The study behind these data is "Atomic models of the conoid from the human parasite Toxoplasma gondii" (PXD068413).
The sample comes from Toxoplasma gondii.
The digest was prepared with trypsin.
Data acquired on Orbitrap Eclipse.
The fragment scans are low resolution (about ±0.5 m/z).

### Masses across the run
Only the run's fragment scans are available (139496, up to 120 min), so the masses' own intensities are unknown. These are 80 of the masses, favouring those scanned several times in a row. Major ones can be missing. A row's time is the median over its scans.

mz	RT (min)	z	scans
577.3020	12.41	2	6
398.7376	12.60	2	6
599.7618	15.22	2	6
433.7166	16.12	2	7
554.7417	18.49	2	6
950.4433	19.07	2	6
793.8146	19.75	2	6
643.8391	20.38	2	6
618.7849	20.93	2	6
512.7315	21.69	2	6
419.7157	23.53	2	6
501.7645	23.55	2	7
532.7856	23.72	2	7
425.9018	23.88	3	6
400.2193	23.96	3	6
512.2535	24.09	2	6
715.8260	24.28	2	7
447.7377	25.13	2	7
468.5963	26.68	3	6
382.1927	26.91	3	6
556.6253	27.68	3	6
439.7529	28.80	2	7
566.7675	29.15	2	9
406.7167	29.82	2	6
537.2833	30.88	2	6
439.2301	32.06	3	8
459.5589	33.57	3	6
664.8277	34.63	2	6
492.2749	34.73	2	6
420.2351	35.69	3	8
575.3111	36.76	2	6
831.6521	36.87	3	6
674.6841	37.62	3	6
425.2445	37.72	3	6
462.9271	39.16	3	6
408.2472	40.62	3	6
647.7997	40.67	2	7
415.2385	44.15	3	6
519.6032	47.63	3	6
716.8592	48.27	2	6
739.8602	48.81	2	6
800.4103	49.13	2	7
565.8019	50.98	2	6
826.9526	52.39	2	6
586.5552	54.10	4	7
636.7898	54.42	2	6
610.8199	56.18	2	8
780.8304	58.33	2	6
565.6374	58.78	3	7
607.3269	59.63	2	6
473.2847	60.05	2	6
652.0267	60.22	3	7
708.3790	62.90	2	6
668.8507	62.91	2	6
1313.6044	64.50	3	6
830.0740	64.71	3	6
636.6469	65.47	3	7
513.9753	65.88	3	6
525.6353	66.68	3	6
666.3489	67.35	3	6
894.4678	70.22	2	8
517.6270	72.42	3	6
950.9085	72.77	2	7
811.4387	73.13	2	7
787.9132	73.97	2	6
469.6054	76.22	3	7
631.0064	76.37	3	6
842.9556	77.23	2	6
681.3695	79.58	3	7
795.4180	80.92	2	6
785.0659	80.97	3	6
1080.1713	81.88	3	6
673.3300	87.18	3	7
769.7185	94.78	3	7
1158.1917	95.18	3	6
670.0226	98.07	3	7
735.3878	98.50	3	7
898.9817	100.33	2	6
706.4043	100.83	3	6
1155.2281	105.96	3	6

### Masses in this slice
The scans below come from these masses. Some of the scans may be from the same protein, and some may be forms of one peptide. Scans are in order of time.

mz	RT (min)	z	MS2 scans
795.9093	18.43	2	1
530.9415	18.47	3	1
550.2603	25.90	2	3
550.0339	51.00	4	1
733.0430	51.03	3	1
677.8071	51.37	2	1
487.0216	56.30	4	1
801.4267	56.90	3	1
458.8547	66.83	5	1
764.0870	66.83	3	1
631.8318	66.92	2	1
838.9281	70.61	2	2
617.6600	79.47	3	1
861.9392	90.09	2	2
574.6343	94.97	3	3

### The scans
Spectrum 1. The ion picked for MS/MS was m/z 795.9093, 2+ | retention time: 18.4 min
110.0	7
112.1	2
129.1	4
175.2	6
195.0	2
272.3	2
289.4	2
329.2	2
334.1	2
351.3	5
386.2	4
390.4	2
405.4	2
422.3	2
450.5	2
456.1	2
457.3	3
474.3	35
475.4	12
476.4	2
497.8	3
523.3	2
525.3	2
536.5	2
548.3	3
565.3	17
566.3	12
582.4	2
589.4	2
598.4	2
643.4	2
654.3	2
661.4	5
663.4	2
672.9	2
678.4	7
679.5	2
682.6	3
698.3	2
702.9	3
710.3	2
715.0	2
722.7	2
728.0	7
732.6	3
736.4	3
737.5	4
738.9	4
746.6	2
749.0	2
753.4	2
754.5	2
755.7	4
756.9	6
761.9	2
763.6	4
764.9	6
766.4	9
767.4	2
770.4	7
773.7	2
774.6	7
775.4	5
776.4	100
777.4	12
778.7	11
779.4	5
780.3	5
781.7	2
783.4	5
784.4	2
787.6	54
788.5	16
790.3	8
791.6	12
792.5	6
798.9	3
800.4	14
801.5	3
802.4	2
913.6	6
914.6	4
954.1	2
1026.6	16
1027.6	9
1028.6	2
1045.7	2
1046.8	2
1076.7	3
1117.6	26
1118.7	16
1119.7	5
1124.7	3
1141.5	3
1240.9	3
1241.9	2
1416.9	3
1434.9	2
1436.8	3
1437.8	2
Peptide: HGRVDIIPNDQGNR
Estimated confidence: high
Next best: -
Protein: Chaperonin protein BiP (TGME49_311720, A0A125YJG5)
What each peak is:
175.2: y1
195.0: b2
329.2: y3-NH3
334.1: b3-NH3
351.3: b3
422.3: a4
450.5: b4
474.3: y4
475.4: y4 isotope
548.3: b5-NH3
565.3: b5
589.4: y5
661.4: b6-NH3
678.4: b6
679.5: b6 isotope
783.4: y7-NH3
784.4: y7-NH3 isotope
791.6: b7
792.5: b7 isotope
800.4: y7
801.5: y7 isotope
913.6: y8
914.6: y8 isotope
1026.6: y9
1027.6: y9 isotope
1117.6: b10
1118.7: b10 isotope
1124.7: y10-NH3
1416.9: b13
1436.8: y13-NH3
1437.8: y13-NH3 isotope

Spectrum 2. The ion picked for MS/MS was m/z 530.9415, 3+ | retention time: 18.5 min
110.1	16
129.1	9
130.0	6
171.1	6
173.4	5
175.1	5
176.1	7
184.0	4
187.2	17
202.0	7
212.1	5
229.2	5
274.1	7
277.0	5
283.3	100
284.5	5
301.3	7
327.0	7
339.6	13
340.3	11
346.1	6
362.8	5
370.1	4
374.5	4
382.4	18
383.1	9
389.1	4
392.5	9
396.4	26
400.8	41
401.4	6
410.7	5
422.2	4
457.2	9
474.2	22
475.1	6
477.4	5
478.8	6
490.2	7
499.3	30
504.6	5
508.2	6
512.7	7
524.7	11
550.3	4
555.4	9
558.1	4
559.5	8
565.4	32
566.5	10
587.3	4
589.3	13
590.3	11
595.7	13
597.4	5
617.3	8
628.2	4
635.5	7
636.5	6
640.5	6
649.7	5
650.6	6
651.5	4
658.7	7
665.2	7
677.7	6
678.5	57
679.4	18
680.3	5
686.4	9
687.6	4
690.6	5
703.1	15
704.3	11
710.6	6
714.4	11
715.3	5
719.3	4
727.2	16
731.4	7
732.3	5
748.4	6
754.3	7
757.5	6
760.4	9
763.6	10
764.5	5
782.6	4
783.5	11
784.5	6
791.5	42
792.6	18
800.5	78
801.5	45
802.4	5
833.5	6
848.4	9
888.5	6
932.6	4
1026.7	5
The same neutral mass as scan 1, at another charge and at about the same time. Shared peaks include that scan's b5, b6, b7, y1, y4, y5, y7 and y9.
Peptide: HGRVDIIPNDQGNR
Estimated confidence: high
Next best: -
Protein: Chaperonin protein BiP (TGME49_311720, A0A125YJG5)
What each peak is:
110.1: imm. H
175.1: y1
283.3: b5 2+
396.4: b7 2+
400.8: y7 2+
457.2: y8 2+ or y4-NH3
474.2: y4
475.1: y4 isotope
559.5: b10 2+
565.4: b5
566.5: b5 isotope
589.3: y5
678.5: b6
679.4: b6 isotope
686.4: y6-NH3
791.5: b7
792.6: b7 isotope
800.5: y7
801.5: y7 isotope
888.5: b8
1026.7: y9

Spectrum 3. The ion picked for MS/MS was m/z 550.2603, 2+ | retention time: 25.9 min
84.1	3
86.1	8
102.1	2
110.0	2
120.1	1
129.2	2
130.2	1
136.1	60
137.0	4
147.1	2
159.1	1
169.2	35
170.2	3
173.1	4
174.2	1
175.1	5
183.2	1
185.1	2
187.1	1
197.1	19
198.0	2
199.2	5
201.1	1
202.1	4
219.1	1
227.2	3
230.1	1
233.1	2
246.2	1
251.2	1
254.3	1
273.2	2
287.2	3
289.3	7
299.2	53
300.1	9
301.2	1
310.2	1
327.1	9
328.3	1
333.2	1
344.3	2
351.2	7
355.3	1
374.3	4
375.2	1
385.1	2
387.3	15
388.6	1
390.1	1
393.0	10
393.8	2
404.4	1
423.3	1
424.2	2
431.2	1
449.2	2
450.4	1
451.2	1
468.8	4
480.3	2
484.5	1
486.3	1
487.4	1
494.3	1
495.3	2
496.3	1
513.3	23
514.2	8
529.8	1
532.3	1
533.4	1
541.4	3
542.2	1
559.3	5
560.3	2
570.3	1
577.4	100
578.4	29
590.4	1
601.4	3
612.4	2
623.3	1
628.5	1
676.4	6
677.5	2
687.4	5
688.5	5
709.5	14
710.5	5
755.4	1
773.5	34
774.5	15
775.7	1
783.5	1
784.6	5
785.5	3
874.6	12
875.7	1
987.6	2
Peptide: YYPVPEM[+15.9949]GK
Estimated confidence: high
Next best: -
Protein: acid phosphatase (GAP50, A0A125YT84)
What each peak is:
129.2: y1-H2O
147.1: y1
289.3: y5 2+
299.2: a2
327.1: b2
351.2: y3
387.3: y7 2+
468.8: y8 2+
480.3: y4
495.3: a4
541.4: parent-H2O 2+
559.3: y5-H2O
577.4: y5
578.4: y5 isotope
676.4: y6
677.5: y6 isotope
773.5: y7
774.5: y7 isotope

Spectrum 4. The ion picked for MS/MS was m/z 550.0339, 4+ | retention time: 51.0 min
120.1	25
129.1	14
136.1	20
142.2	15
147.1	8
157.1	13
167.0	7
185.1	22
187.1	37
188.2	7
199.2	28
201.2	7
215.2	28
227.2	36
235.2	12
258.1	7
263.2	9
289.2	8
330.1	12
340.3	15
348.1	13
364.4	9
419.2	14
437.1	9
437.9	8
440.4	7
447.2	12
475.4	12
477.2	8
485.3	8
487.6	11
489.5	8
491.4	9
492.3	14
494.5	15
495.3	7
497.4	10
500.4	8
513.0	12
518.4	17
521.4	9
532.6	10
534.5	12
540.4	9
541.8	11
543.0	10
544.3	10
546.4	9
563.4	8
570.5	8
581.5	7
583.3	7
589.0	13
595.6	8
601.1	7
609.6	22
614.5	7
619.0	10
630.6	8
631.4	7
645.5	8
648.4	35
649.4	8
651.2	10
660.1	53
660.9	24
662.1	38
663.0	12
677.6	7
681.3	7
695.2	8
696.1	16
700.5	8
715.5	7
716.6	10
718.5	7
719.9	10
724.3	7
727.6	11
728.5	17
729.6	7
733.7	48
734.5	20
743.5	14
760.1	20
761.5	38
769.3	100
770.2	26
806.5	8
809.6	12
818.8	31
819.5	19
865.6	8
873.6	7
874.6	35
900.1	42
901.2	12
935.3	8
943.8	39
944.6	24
Peptide: ITPSYVAFTDDDRKIGEAAK
Estimated confidence: high
Next best: -
Protein: Chaperonin protein BiP (TGME49_311720, A0A125YJG5)
What each peak is:
120.1: imm. F
129.1: y1-H2O
136.1: imm. Y
147.1: y1
187.1: a2
201.2: y2-NH3
215.2: b2
289.2: y3
475.4: y5
609.6: y11 2+
660.1: y12 2+
662.1: y18 3+
716.6: y7
733.7: y13 2+
769.3: y14 2+
818.8: y15 2+
900.1: y16 2+
943.8: y17 2+

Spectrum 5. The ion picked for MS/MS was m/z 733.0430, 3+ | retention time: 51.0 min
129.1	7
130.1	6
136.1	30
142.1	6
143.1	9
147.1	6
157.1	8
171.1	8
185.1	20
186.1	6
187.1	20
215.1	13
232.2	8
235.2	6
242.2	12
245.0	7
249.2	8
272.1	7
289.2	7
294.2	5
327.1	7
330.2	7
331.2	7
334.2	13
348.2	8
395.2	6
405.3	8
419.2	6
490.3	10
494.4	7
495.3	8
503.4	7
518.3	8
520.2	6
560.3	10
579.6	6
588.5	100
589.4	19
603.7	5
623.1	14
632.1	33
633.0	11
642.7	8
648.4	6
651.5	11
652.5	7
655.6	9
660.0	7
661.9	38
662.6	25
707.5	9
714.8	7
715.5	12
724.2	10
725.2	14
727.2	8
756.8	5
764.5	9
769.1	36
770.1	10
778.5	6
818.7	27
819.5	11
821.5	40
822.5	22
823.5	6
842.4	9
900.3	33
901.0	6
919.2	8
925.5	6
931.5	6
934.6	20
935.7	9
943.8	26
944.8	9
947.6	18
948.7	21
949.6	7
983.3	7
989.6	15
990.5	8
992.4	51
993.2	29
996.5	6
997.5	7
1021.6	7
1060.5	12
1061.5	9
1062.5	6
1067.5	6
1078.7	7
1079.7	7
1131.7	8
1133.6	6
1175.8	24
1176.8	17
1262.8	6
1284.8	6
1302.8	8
The same neutral mass as scan 4, in a different charge state and at about the same time. The peaks in common include scan 4's y1, y3, y12 2+, y14 2+, y15 2+, y16 2+, y17 2+ and y18 3+.
Peptide: ITPSYVAFTDDDRKIGEAAK
Estimated confidence: high
Next best: -
Protein: Chaperonin protein BiP (TGME49_311720, A0A125YJG5)
What each peak is:
129.1: y1-H2O
136.1: imm. Y
147.1: y1
187.1: a2
215.1: b2
289.2: y3
294.2: b3-H2O
494.4: y9 2+
588.5: y6
589.4: y6 isotope
660.0: y12 2+
661.9: y18 3+
769.1: y14 2+
818.7: y15 2+
900.3: y16 2+
934.6: y17-H2O 2+
943.8: y17 2+
992.4: y18 2+

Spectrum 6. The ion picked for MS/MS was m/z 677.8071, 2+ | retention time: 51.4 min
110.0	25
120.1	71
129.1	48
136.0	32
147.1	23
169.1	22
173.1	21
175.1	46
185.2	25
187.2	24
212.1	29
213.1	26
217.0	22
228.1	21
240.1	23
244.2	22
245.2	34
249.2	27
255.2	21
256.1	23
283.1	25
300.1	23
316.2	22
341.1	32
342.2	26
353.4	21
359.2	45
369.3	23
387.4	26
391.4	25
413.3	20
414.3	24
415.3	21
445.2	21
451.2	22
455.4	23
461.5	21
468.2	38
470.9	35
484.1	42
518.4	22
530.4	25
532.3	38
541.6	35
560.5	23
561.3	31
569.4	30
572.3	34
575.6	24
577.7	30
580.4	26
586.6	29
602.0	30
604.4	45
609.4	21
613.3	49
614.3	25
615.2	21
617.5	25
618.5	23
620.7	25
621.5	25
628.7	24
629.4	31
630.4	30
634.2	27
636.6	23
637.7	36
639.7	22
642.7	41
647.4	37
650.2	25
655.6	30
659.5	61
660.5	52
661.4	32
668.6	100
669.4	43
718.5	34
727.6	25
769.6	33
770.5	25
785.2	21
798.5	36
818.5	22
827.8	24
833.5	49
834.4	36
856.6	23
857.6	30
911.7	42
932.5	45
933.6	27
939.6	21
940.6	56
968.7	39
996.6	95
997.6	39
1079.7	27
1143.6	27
Peptide: NPFYDADM[+15.9949]PIR
Estimated confidence: fairly high
Next best: -
Protein: Trafficking protein particle complex subunit (TGME49_293050, A0A125YUQ7)
What each peak is:
120.1: imm. F
136.0: imm. Y
175.1: y1
212.1: b2
359.2: b3
532.3: y4
572.3: y9 2+
647.4: y5
668.6: parent-H2O 2+
718.5: y6
833.5: y7
996.6: y8
997.6: y8 isotope
1143.6: y9

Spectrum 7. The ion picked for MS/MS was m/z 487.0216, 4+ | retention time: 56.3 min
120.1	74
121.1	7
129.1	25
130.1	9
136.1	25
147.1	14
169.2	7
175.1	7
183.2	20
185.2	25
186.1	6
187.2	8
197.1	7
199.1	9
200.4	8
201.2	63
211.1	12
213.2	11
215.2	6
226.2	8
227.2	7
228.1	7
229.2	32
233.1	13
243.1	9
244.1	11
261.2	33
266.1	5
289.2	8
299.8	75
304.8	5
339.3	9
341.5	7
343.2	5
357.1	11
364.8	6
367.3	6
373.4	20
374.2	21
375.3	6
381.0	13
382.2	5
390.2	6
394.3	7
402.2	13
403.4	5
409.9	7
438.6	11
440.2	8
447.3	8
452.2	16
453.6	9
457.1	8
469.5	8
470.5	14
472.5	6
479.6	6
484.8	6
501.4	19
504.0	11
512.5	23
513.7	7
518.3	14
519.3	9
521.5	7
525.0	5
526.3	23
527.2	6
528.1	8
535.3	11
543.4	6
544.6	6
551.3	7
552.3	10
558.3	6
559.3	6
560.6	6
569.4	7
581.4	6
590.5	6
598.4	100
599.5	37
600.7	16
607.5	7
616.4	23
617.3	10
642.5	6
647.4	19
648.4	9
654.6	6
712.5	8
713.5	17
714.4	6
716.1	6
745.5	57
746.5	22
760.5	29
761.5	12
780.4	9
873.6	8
Peptide: EVQKDKDLLPYEIINK
Estimated confidence: high
Next best: -
Protein: Chaperonin protein BiP (TGME49_311720, A0A125YJG5)
What each peak is:
136.1: imm. Y
147.1: y1
201.2: a2
211.1: b2-H2O
229.2: b2
244.1: y2-NH3 or y4 2+
261.2: y2
339.3: b3-H2O
374.2: y3
375.3: y3 isotope
535.3: b9 2+
598.4: y5-H2O
599.5: y5-H2O isotope
616.4: y5
617.3: y5 isotope

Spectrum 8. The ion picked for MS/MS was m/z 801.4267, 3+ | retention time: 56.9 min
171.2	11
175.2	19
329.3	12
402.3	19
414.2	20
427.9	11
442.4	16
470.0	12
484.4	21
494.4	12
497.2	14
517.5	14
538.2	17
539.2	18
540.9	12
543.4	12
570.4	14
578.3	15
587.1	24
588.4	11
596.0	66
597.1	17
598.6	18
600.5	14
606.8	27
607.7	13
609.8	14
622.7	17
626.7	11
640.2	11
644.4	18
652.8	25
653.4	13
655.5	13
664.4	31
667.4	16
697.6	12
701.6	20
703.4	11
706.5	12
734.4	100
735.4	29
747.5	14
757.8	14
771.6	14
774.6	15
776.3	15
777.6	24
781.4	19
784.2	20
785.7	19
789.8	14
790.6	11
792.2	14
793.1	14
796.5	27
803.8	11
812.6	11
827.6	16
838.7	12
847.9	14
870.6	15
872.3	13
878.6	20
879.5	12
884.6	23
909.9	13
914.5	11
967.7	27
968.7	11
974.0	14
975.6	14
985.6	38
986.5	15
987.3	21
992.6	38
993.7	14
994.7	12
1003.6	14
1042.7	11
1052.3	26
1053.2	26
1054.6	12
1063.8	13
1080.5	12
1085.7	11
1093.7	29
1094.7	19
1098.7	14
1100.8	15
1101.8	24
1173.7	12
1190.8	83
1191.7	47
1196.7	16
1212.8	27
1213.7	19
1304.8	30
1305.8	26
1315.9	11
Peptide: IGEAAKNEATINPTNTLFDVKR
Estimated confidence: high
Next best: -
Protein: Chaperonin protein BiP (TGME49_311720, A0A125YJG5)
What each peak is:
171.2: b2
175.2: y1
442.4: b5
517.5: y4
596.0: y10 2+
655.5: b13 2+
664.4: y5
667.4: b7-NH3
777.6: y6
796.5: b8-NH3
878.6: y7
879.5: y7 isotope
884.6: b9
975.6: y8-NH3
985.6: b10
986.5: b10 isotope
992.6: y8
993.7: y8 isotope
1052.3: y19 2+
1093.7: y9
1094.7: y9 isotope
1098.7: b11
1173.7: y10-NH3
1190.8: y10
1191.7: y10 isotope
1212.8: b12
1213.7: b12 isotope
1304.8: y11
1305.8: y11 isotope

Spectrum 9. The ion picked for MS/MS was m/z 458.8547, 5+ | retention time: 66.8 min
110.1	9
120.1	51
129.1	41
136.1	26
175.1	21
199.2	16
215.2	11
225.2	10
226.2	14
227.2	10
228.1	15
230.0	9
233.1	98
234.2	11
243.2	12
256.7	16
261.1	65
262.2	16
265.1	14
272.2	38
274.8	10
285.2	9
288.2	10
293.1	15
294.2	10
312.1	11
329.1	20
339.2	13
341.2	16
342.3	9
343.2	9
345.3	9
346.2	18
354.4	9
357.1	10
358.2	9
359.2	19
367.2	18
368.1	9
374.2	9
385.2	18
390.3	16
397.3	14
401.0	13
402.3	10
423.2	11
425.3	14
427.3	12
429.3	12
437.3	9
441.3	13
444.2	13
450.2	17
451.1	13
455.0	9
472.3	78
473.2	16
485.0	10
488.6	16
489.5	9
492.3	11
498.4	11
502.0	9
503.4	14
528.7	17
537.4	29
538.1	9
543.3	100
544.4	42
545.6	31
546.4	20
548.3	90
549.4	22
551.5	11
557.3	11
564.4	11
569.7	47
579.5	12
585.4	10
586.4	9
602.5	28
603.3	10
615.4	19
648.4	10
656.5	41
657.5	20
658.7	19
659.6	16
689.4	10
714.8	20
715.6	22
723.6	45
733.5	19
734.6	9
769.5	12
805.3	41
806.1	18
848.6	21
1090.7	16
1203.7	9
Peptide: DKDLLPYEIINKDGKPYIR
Estimated confidence: high
Next best: -
Protein: Chaperonin protein BiP (TGME49_311720, A0A125YJG5)
What each peak is:
136.1: imm. Y
175.1: y1
226.2: b2-H2O or y3 2+
288.2: y2
359.2: b3
423.2: b7 2+
472.3: b4
473.2: b4 isotope
548.3: y4
549.4: y4 isotope
569.7: y14 3+
585.4: b5
602.5: y10 2+
723.6: y12 2+
733.5: y6
734.6: y6 isotope
805.3: y13 2+
848.6: y7
1090.7: y9
1203.7: y10

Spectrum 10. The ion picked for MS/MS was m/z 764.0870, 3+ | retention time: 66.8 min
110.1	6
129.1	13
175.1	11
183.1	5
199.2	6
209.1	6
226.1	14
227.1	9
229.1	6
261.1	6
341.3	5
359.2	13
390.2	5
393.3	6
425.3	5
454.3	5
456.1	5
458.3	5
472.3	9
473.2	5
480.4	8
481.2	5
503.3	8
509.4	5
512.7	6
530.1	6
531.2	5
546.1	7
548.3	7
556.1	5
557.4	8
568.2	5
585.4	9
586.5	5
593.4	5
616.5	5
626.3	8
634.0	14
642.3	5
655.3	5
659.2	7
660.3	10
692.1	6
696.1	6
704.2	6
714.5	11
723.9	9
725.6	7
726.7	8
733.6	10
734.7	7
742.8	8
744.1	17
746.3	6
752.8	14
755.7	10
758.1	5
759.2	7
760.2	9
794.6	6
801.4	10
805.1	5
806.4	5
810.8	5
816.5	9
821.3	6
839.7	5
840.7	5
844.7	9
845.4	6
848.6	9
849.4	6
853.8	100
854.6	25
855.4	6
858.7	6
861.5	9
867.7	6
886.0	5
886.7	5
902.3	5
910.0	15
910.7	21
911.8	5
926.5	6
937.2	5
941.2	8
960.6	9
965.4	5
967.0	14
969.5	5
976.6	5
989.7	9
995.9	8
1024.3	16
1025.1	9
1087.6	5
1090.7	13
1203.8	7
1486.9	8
Same neutral mass as scan 9, in a different charge state and at about the same time. Shared peaks include scan 9's y1, y4, y6, y7, y9, y10, y12 2+ and y13 2+.
Peptide: DKDLLPYEIINKDGKPYIR
Estimated confidence: high
Next best: -
Protein: Chaperonin protein BiP (TGME49_311720, A0A125YJG5)
What each peak is:
175.1: y1
226.1: b2-H2O or y3 2+
359.2: b3
454.3: b4-H2O
472.3: b4
546.1: y9 2+
548.3: y4
557.4: a5
585.4: b5
714.5: y12-H2O 2+
723.9: y12 2+
733.6: y6
805.1: y13 2+
844.7: y14-H2O 2+
848.6: y7
849.4: y7 isotope
853.8: y14 2+
910.0: y15 2+
967.0: y16 2+
976.6: y8
1024.3: y17 2+
1087.6: b9
1090.7: y9
1203.8: y10

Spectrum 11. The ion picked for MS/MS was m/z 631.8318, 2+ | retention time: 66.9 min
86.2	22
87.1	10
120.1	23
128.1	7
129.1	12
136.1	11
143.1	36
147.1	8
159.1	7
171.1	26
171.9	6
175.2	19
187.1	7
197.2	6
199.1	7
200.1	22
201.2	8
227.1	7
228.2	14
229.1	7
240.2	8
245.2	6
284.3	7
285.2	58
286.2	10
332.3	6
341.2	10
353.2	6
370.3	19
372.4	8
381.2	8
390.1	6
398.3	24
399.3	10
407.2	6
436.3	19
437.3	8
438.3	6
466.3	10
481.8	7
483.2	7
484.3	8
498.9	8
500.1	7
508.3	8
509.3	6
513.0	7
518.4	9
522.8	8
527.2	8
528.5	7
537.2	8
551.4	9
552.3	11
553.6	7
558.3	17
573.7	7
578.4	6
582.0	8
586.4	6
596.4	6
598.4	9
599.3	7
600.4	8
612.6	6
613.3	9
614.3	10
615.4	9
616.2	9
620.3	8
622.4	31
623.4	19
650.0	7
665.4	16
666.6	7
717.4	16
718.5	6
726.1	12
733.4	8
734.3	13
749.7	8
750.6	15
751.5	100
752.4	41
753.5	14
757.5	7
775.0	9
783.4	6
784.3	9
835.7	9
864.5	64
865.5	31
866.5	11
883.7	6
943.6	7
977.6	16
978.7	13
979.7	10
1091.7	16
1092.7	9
Peptide: GINLIEADNFR picked at isotope +1
Estimated confidence: high
Next best: -
Protein: Trafficking protein particle complex subunit (TGME49_293050, A0A125YUQ7)
What each peak is:
86.2: imm. L/I
120.1: imm. F
143.1: a2
171.1: b2
175.2: y1
285.2: b3
370.3: a4
381.2: b4-NH3
398.3: b4
436.3: y3
551.4: y4
733.4: y6-H2O
751.5: y6
752.4: y6 isotope
864.5: y7
865.5: y7 isotope
977.6: y8
978.7: y8 isotope
1091.7: y9
1092.7: y9 isotope

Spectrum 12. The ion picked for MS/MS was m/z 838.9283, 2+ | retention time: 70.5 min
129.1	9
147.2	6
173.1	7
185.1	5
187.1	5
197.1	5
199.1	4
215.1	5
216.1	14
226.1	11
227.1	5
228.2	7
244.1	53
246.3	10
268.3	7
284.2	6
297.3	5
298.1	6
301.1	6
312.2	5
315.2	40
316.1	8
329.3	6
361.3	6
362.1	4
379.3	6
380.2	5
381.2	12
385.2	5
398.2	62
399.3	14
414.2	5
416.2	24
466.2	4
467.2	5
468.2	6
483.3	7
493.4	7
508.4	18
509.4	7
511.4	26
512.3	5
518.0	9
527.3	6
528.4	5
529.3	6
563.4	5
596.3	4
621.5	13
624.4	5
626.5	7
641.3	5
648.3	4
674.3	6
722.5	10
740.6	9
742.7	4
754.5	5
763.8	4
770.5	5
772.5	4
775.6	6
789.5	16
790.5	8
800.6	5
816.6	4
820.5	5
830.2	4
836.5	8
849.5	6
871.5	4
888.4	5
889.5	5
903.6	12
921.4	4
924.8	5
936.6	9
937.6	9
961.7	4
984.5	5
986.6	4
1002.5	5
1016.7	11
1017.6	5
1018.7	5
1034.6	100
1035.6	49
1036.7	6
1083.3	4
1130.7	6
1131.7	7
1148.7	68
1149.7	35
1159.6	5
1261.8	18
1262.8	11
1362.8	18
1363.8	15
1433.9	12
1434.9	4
Peptide: NEATINPTNTLFDVK
Estimated confidence: high
Next best: -
Protein: Chaperonin protein BiP (TGME49_311720, A0A125YJG5)
What each peak is:
147.2: y1
216.1: a2
226.1: b2-H2O
228.2: y2-H2O
244.1: b2
246.3: y2
297.3: b3-H2O
298.1: b3-NH3
315.2: b3
361.3: y3
398.2: b4-H2O
416.2: b4
508.4: y4
509.4: y4 isotope
511.4: b5-H2O
518.0: y9 2+
529.3: b5
621.5: y5
626.5: b6-NH3
722.5: y6
740.6: b7
836.5: y7
937.6: y8
1034.6: y9
1035.6: y9 isotope
1130.7: y10-H2O
1131.7: y10-NH3
1148.7: y10
1149.7: y10 isotope
1261.8: y11
1262.8: y11 isotope
1362.8: y12
1363.8: y12 isotope
1433.9: y13
1434.9: y13 isotope

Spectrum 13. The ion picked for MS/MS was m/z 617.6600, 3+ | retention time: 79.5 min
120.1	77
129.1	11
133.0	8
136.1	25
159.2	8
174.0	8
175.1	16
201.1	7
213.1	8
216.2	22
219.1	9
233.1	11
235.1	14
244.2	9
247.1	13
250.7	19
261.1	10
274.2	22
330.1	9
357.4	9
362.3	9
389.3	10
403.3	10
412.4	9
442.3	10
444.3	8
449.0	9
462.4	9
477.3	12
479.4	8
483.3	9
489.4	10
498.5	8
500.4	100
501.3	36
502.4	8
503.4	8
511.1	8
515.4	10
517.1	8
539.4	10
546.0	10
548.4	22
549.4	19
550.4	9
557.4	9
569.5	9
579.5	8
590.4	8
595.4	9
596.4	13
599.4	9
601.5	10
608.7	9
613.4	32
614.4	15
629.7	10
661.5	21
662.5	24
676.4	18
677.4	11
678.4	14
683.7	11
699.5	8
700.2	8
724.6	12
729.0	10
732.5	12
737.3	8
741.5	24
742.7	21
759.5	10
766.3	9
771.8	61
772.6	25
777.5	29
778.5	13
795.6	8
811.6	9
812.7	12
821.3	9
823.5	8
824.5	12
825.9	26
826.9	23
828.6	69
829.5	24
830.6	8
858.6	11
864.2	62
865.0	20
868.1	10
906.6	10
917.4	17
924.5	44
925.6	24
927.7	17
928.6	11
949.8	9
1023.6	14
Peptide: KSIDAFN[+0.9840]FVSQLPEVR
Estimated confidence: high
Next best: -
Protein: acid phosphatase (GAP50, A0A125YT84)
What each peak is:
120.1: imm. F
175.1: y1
216.2: b2
274.2: y2
389.3: b7 2+
403.3: y3
444.3: b4
483.3: y4-NH3
500.4: y4
501.3: y4 isotope
503.4: b9-H2O 2+
515.4: b5
595.4: y10 2+ or y5-H2O
596.4: y5-NH3
613.4: y5
614.4: y5 isotope
676.4: b12 2+
741.5: y6
777.5: b7
778.5: b7 isotope
828.6: y7
829.5: y7 isotope
924.5: b8
925.6: b8 isotope
1023.6: b9

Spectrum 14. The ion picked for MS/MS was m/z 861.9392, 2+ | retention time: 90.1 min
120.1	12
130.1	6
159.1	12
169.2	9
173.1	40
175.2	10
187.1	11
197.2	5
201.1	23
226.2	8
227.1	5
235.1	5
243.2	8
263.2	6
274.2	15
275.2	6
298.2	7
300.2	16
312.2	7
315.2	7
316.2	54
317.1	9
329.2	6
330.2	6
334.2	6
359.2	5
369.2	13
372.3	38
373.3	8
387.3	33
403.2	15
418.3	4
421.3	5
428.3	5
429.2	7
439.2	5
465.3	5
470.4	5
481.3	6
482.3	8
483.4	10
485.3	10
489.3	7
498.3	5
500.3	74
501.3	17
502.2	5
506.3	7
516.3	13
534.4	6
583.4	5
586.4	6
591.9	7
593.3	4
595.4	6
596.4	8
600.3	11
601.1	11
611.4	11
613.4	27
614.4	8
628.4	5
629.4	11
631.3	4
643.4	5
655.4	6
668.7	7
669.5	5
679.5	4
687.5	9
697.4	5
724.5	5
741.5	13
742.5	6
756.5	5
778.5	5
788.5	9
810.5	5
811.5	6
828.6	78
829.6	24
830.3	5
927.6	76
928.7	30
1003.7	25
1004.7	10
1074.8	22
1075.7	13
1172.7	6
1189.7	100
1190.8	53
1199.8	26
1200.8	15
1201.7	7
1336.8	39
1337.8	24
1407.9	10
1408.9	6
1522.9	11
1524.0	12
Relative to scan 13, this peptide measures about 128.09 Da lighter. The peaks in common include scan 13's y1, y2, y3, y4, y5, y6 and y7. Shifted by that mass: scan 13's b4 to 316.2 (b3 here), b5 to 387.3 (b4 here).
Peptide: SIDAFN[+0.9840]FVSQLPEVR
Estimated confidence: fairly high
Next best: -
Protein: acid phosphatase (GAP50, A0A125YT84)
What each peak is:
120.1: imm. F
173.1: a2
175.2: y1
201.1: b2
274.2: y2
298.2: b3-H2O
316.2: b3
359.2: a4
369.2: b4-H2O
387.3: b4
403.2: y3
482.3: y4-H2O
483.4: y4-NH3
500.3: y4
501.3: y4 isotope
506.3: a5
516.3: b5-H2O
534.4: b5
596.4: y5-NH3
613.4: y5
614.4: y5 isotope
631.3: b6-H2O
724.5: y6-NH3
741.5: y6
742.5: y6 isotope
778.5: b7-H2O
810.5: y7-H2O
811.5: y7-NH3
828.6: y7
829.6: y7 isotope
927.6: y8
928.7: y8 isotope
1074.8: y9
1075.7: y9 isotope
1172.7: y10-NH3
1189.7: y10
1190.8: y10 isotope
1336.8: y11
1337.8: y11 isotope
1407.9: y12
1408.9: y12 isotope
1522.9: y13
1524.0: y13 isotope

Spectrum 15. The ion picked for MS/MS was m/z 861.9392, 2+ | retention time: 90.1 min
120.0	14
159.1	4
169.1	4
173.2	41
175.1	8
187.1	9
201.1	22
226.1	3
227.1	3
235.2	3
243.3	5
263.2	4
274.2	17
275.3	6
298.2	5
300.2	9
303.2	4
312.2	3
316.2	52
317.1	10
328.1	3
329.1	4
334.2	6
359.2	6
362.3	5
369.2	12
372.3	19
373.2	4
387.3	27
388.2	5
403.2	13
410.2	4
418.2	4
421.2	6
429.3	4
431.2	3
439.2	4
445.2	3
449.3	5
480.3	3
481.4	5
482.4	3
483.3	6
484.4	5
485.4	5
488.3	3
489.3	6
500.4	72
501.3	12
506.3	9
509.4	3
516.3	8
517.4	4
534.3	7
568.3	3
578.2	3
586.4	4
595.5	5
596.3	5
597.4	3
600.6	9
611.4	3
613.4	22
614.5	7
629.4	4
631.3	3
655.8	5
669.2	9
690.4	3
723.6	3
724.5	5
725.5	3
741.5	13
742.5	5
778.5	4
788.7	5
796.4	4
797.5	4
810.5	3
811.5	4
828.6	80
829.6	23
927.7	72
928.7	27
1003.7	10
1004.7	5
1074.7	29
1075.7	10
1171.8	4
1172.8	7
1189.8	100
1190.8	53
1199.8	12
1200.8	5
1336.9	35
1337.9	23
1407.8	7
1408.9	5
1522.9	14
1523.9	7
The same precursor as scan 14 and at about the same time. The peaks in common include that scan's y6, y7, y8, y9, y10, y11, y12 and y13.
Peptide: SIDAFN[+0.9840]FVSQLPEVR
Estimated confidence: high
Next best: -
Protein: acid phosphatase (GAP50, A0A125YT84)
What each peak is:
120.0: imm. F
173.2: a2
175.1: y1
201.1: b2
274.2: y2
298.2: b3-H2O
316.2: b3
359.2: a4
369.2: b4-H2O
387.3: b4
388.2: b4 isotope
403.2: y3
483.3: y4-NH3
500.4: y4
501.3: y4 isotope
506.3: a5
516.3: b5-H2O
534.3: b5
613.4: y5
614.5: y5 isotope
631.3: b6-H2O
669.2: y11 2+
723.6: y6-H2O
724.5: y6-NH3
725.5: y6-NH3 isotope
741.5: y6
742.5: y6 isotope
778.5: b7-H2O
796.4: b7
810.5: y7-H2O
811.5: y7-NH3
828.6: y7
829.6: y7 isotope
927.7: y8
928.7: y8 isotope
1074.7: y9
1075.7: y9 isotope
1171.8: y10-H2O
1189.8: y10
1190.8: y10 isotope
1336.9: y11
1337.9: y11 isotope
1407.8: y12
1408.9: y12 isotope
1522.9: y13
1523.9: y13 isotope

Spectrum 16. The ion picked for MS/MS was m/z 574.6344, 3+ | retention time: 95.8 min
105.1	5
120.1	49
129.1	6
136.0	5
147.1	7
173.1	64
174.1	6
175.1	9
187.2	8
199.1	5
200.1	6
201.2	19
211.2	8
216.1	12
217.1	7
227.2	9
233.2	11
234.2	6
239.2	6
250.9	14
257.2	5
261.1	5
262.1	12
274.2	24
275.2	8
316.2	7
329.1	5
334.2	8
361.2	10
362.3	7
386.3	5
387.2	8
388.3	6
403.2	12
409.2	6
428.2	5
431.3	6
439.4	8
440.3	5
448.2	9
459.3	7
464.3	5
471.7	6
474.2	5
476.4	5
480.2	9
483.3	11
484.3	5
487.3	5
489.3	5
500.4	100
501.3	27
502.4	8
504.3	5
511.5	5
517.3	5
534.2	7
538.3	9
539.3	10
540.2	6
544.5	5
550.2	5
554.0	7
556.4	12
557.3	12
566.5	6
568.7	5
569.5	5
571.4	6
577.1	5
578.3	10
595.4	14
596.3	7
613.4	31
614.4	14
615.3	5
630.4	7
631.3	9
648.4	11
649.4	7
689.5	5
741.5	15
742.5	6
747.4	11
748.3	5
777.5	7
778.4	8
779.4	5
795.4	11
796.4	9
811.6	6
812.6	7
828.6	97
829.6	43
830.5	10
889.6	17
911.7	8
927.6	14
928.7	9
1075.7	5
Compared with scan 14, this peptide measures about 0.98 Da lighter. Shared peaks include that scan's y1, y2, y3, y4, y5, y6, y7 and y8.
Peptide: SIDAFNFVSQLPEVR
Estimated confidence: high
Next best: -
Protein: acid phosphatase (GAP50, A0A125YT84)
What each peak is:
120.1: imm. F
173.1: a2
175.1: y1
201.2: b2
250.9: y4 2+
257.2: y2-NH3
274.2: y2
316.2: b3
387.2: b4
403.2: y3
448.2: b8 2+
464.3: y8 2+
483.3: y4-NH3
500.4: y4
501.3: y4 isotope
534.2: b5
613.4: y5
614.4: y5 isotope
631.3: b6-NH3
648.4: b6
741.5: y6
742.5: y6 isotope
777.5: b7-H2O
795.4: b7
828.6: y7
829.6: y7 isotope
927.6: y8
928.7: y8 isotope

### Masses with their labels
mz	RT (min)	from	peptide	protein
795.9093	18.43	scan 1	HGRVDIIPNDQGNR	Chaperonin protein BiP (A0A125YJG5)
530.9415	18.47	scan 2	HGRVDIIPNDQGNR	Chaperonin protein BiP (A0A125YJG5)
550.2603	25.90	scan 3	YYPVPEM[+15.9949]GK	GAP50
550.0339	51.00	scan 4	ITPSYVAFTDDDRKIGEAAK	Chaperonin protein BiP (A0A125YJG5)
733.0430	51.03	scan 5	ITPSYVAFTDDDRKIGEAAK	Chaperonin protein BiP (A0A125YJG5)
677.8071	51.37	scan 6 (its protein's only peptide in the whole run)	NPFYDADM[+15.9949]PIR	Trafficking protein particle complex subunit (A0A125YUQ7) (rests on one peptide)
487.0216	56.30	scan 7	EVQKDKDLLPYEIINK	Chaperonin protein BiP (A0A125YJG5)
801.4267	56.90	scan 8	IGEAAKNEATINPTNTLFDVKR	Chaperonin protein BiP (A0A125YJG5)
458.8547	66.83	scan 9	DKDLLPYEIINKDGKPYIR	Chaperonin protein BiP (A0A125YJG5)
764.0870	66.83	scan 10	DKDLLPYEIINKDGKPYIR	Chaperonin protein BiP (A0A125YJG5)
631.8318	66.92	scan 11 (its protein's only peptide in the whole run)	GINLIEADNFR picked at isotope +1	Trafficking protein particle complex subunit (A0A125YUQ7) (rests on one peptide)
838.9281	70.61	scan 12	NEATINPTNTLFDVK	Chaperonin protein BiP (A0A125YJG5)
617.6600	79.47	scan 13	KSIDAFN[+0.9840]FVSQLPEVR	GAP50
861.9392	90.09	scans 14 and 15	SIDAFN[+0.9840]FVSQLPEVR	GAP50
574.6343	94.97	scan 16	SIDAFNFVSQLPEVR	GAP50

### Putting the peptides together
- Scans 1, 2, 4, 5, 7, 8, 9, 10 and 12: 6 peptides of Chaperonin protein BiP (TGME49_311720, A0A125YJG5). These scans cover residues 58-107 and 117-139 of its 668 residues.
- Scans 3, 13, 14, 15 and 16: 3 peptides of acid phosphatase (GAP50, A0A125YT84). These scans cover residues 371-395 of its 431 residues.
- Scans 6 and 11: 2 peptides of Trafficking protein particle complex subunit (TGME49_293050, A0A125YUQ7). These scans cover residues 65-75 and 118-128 of its 146 residues.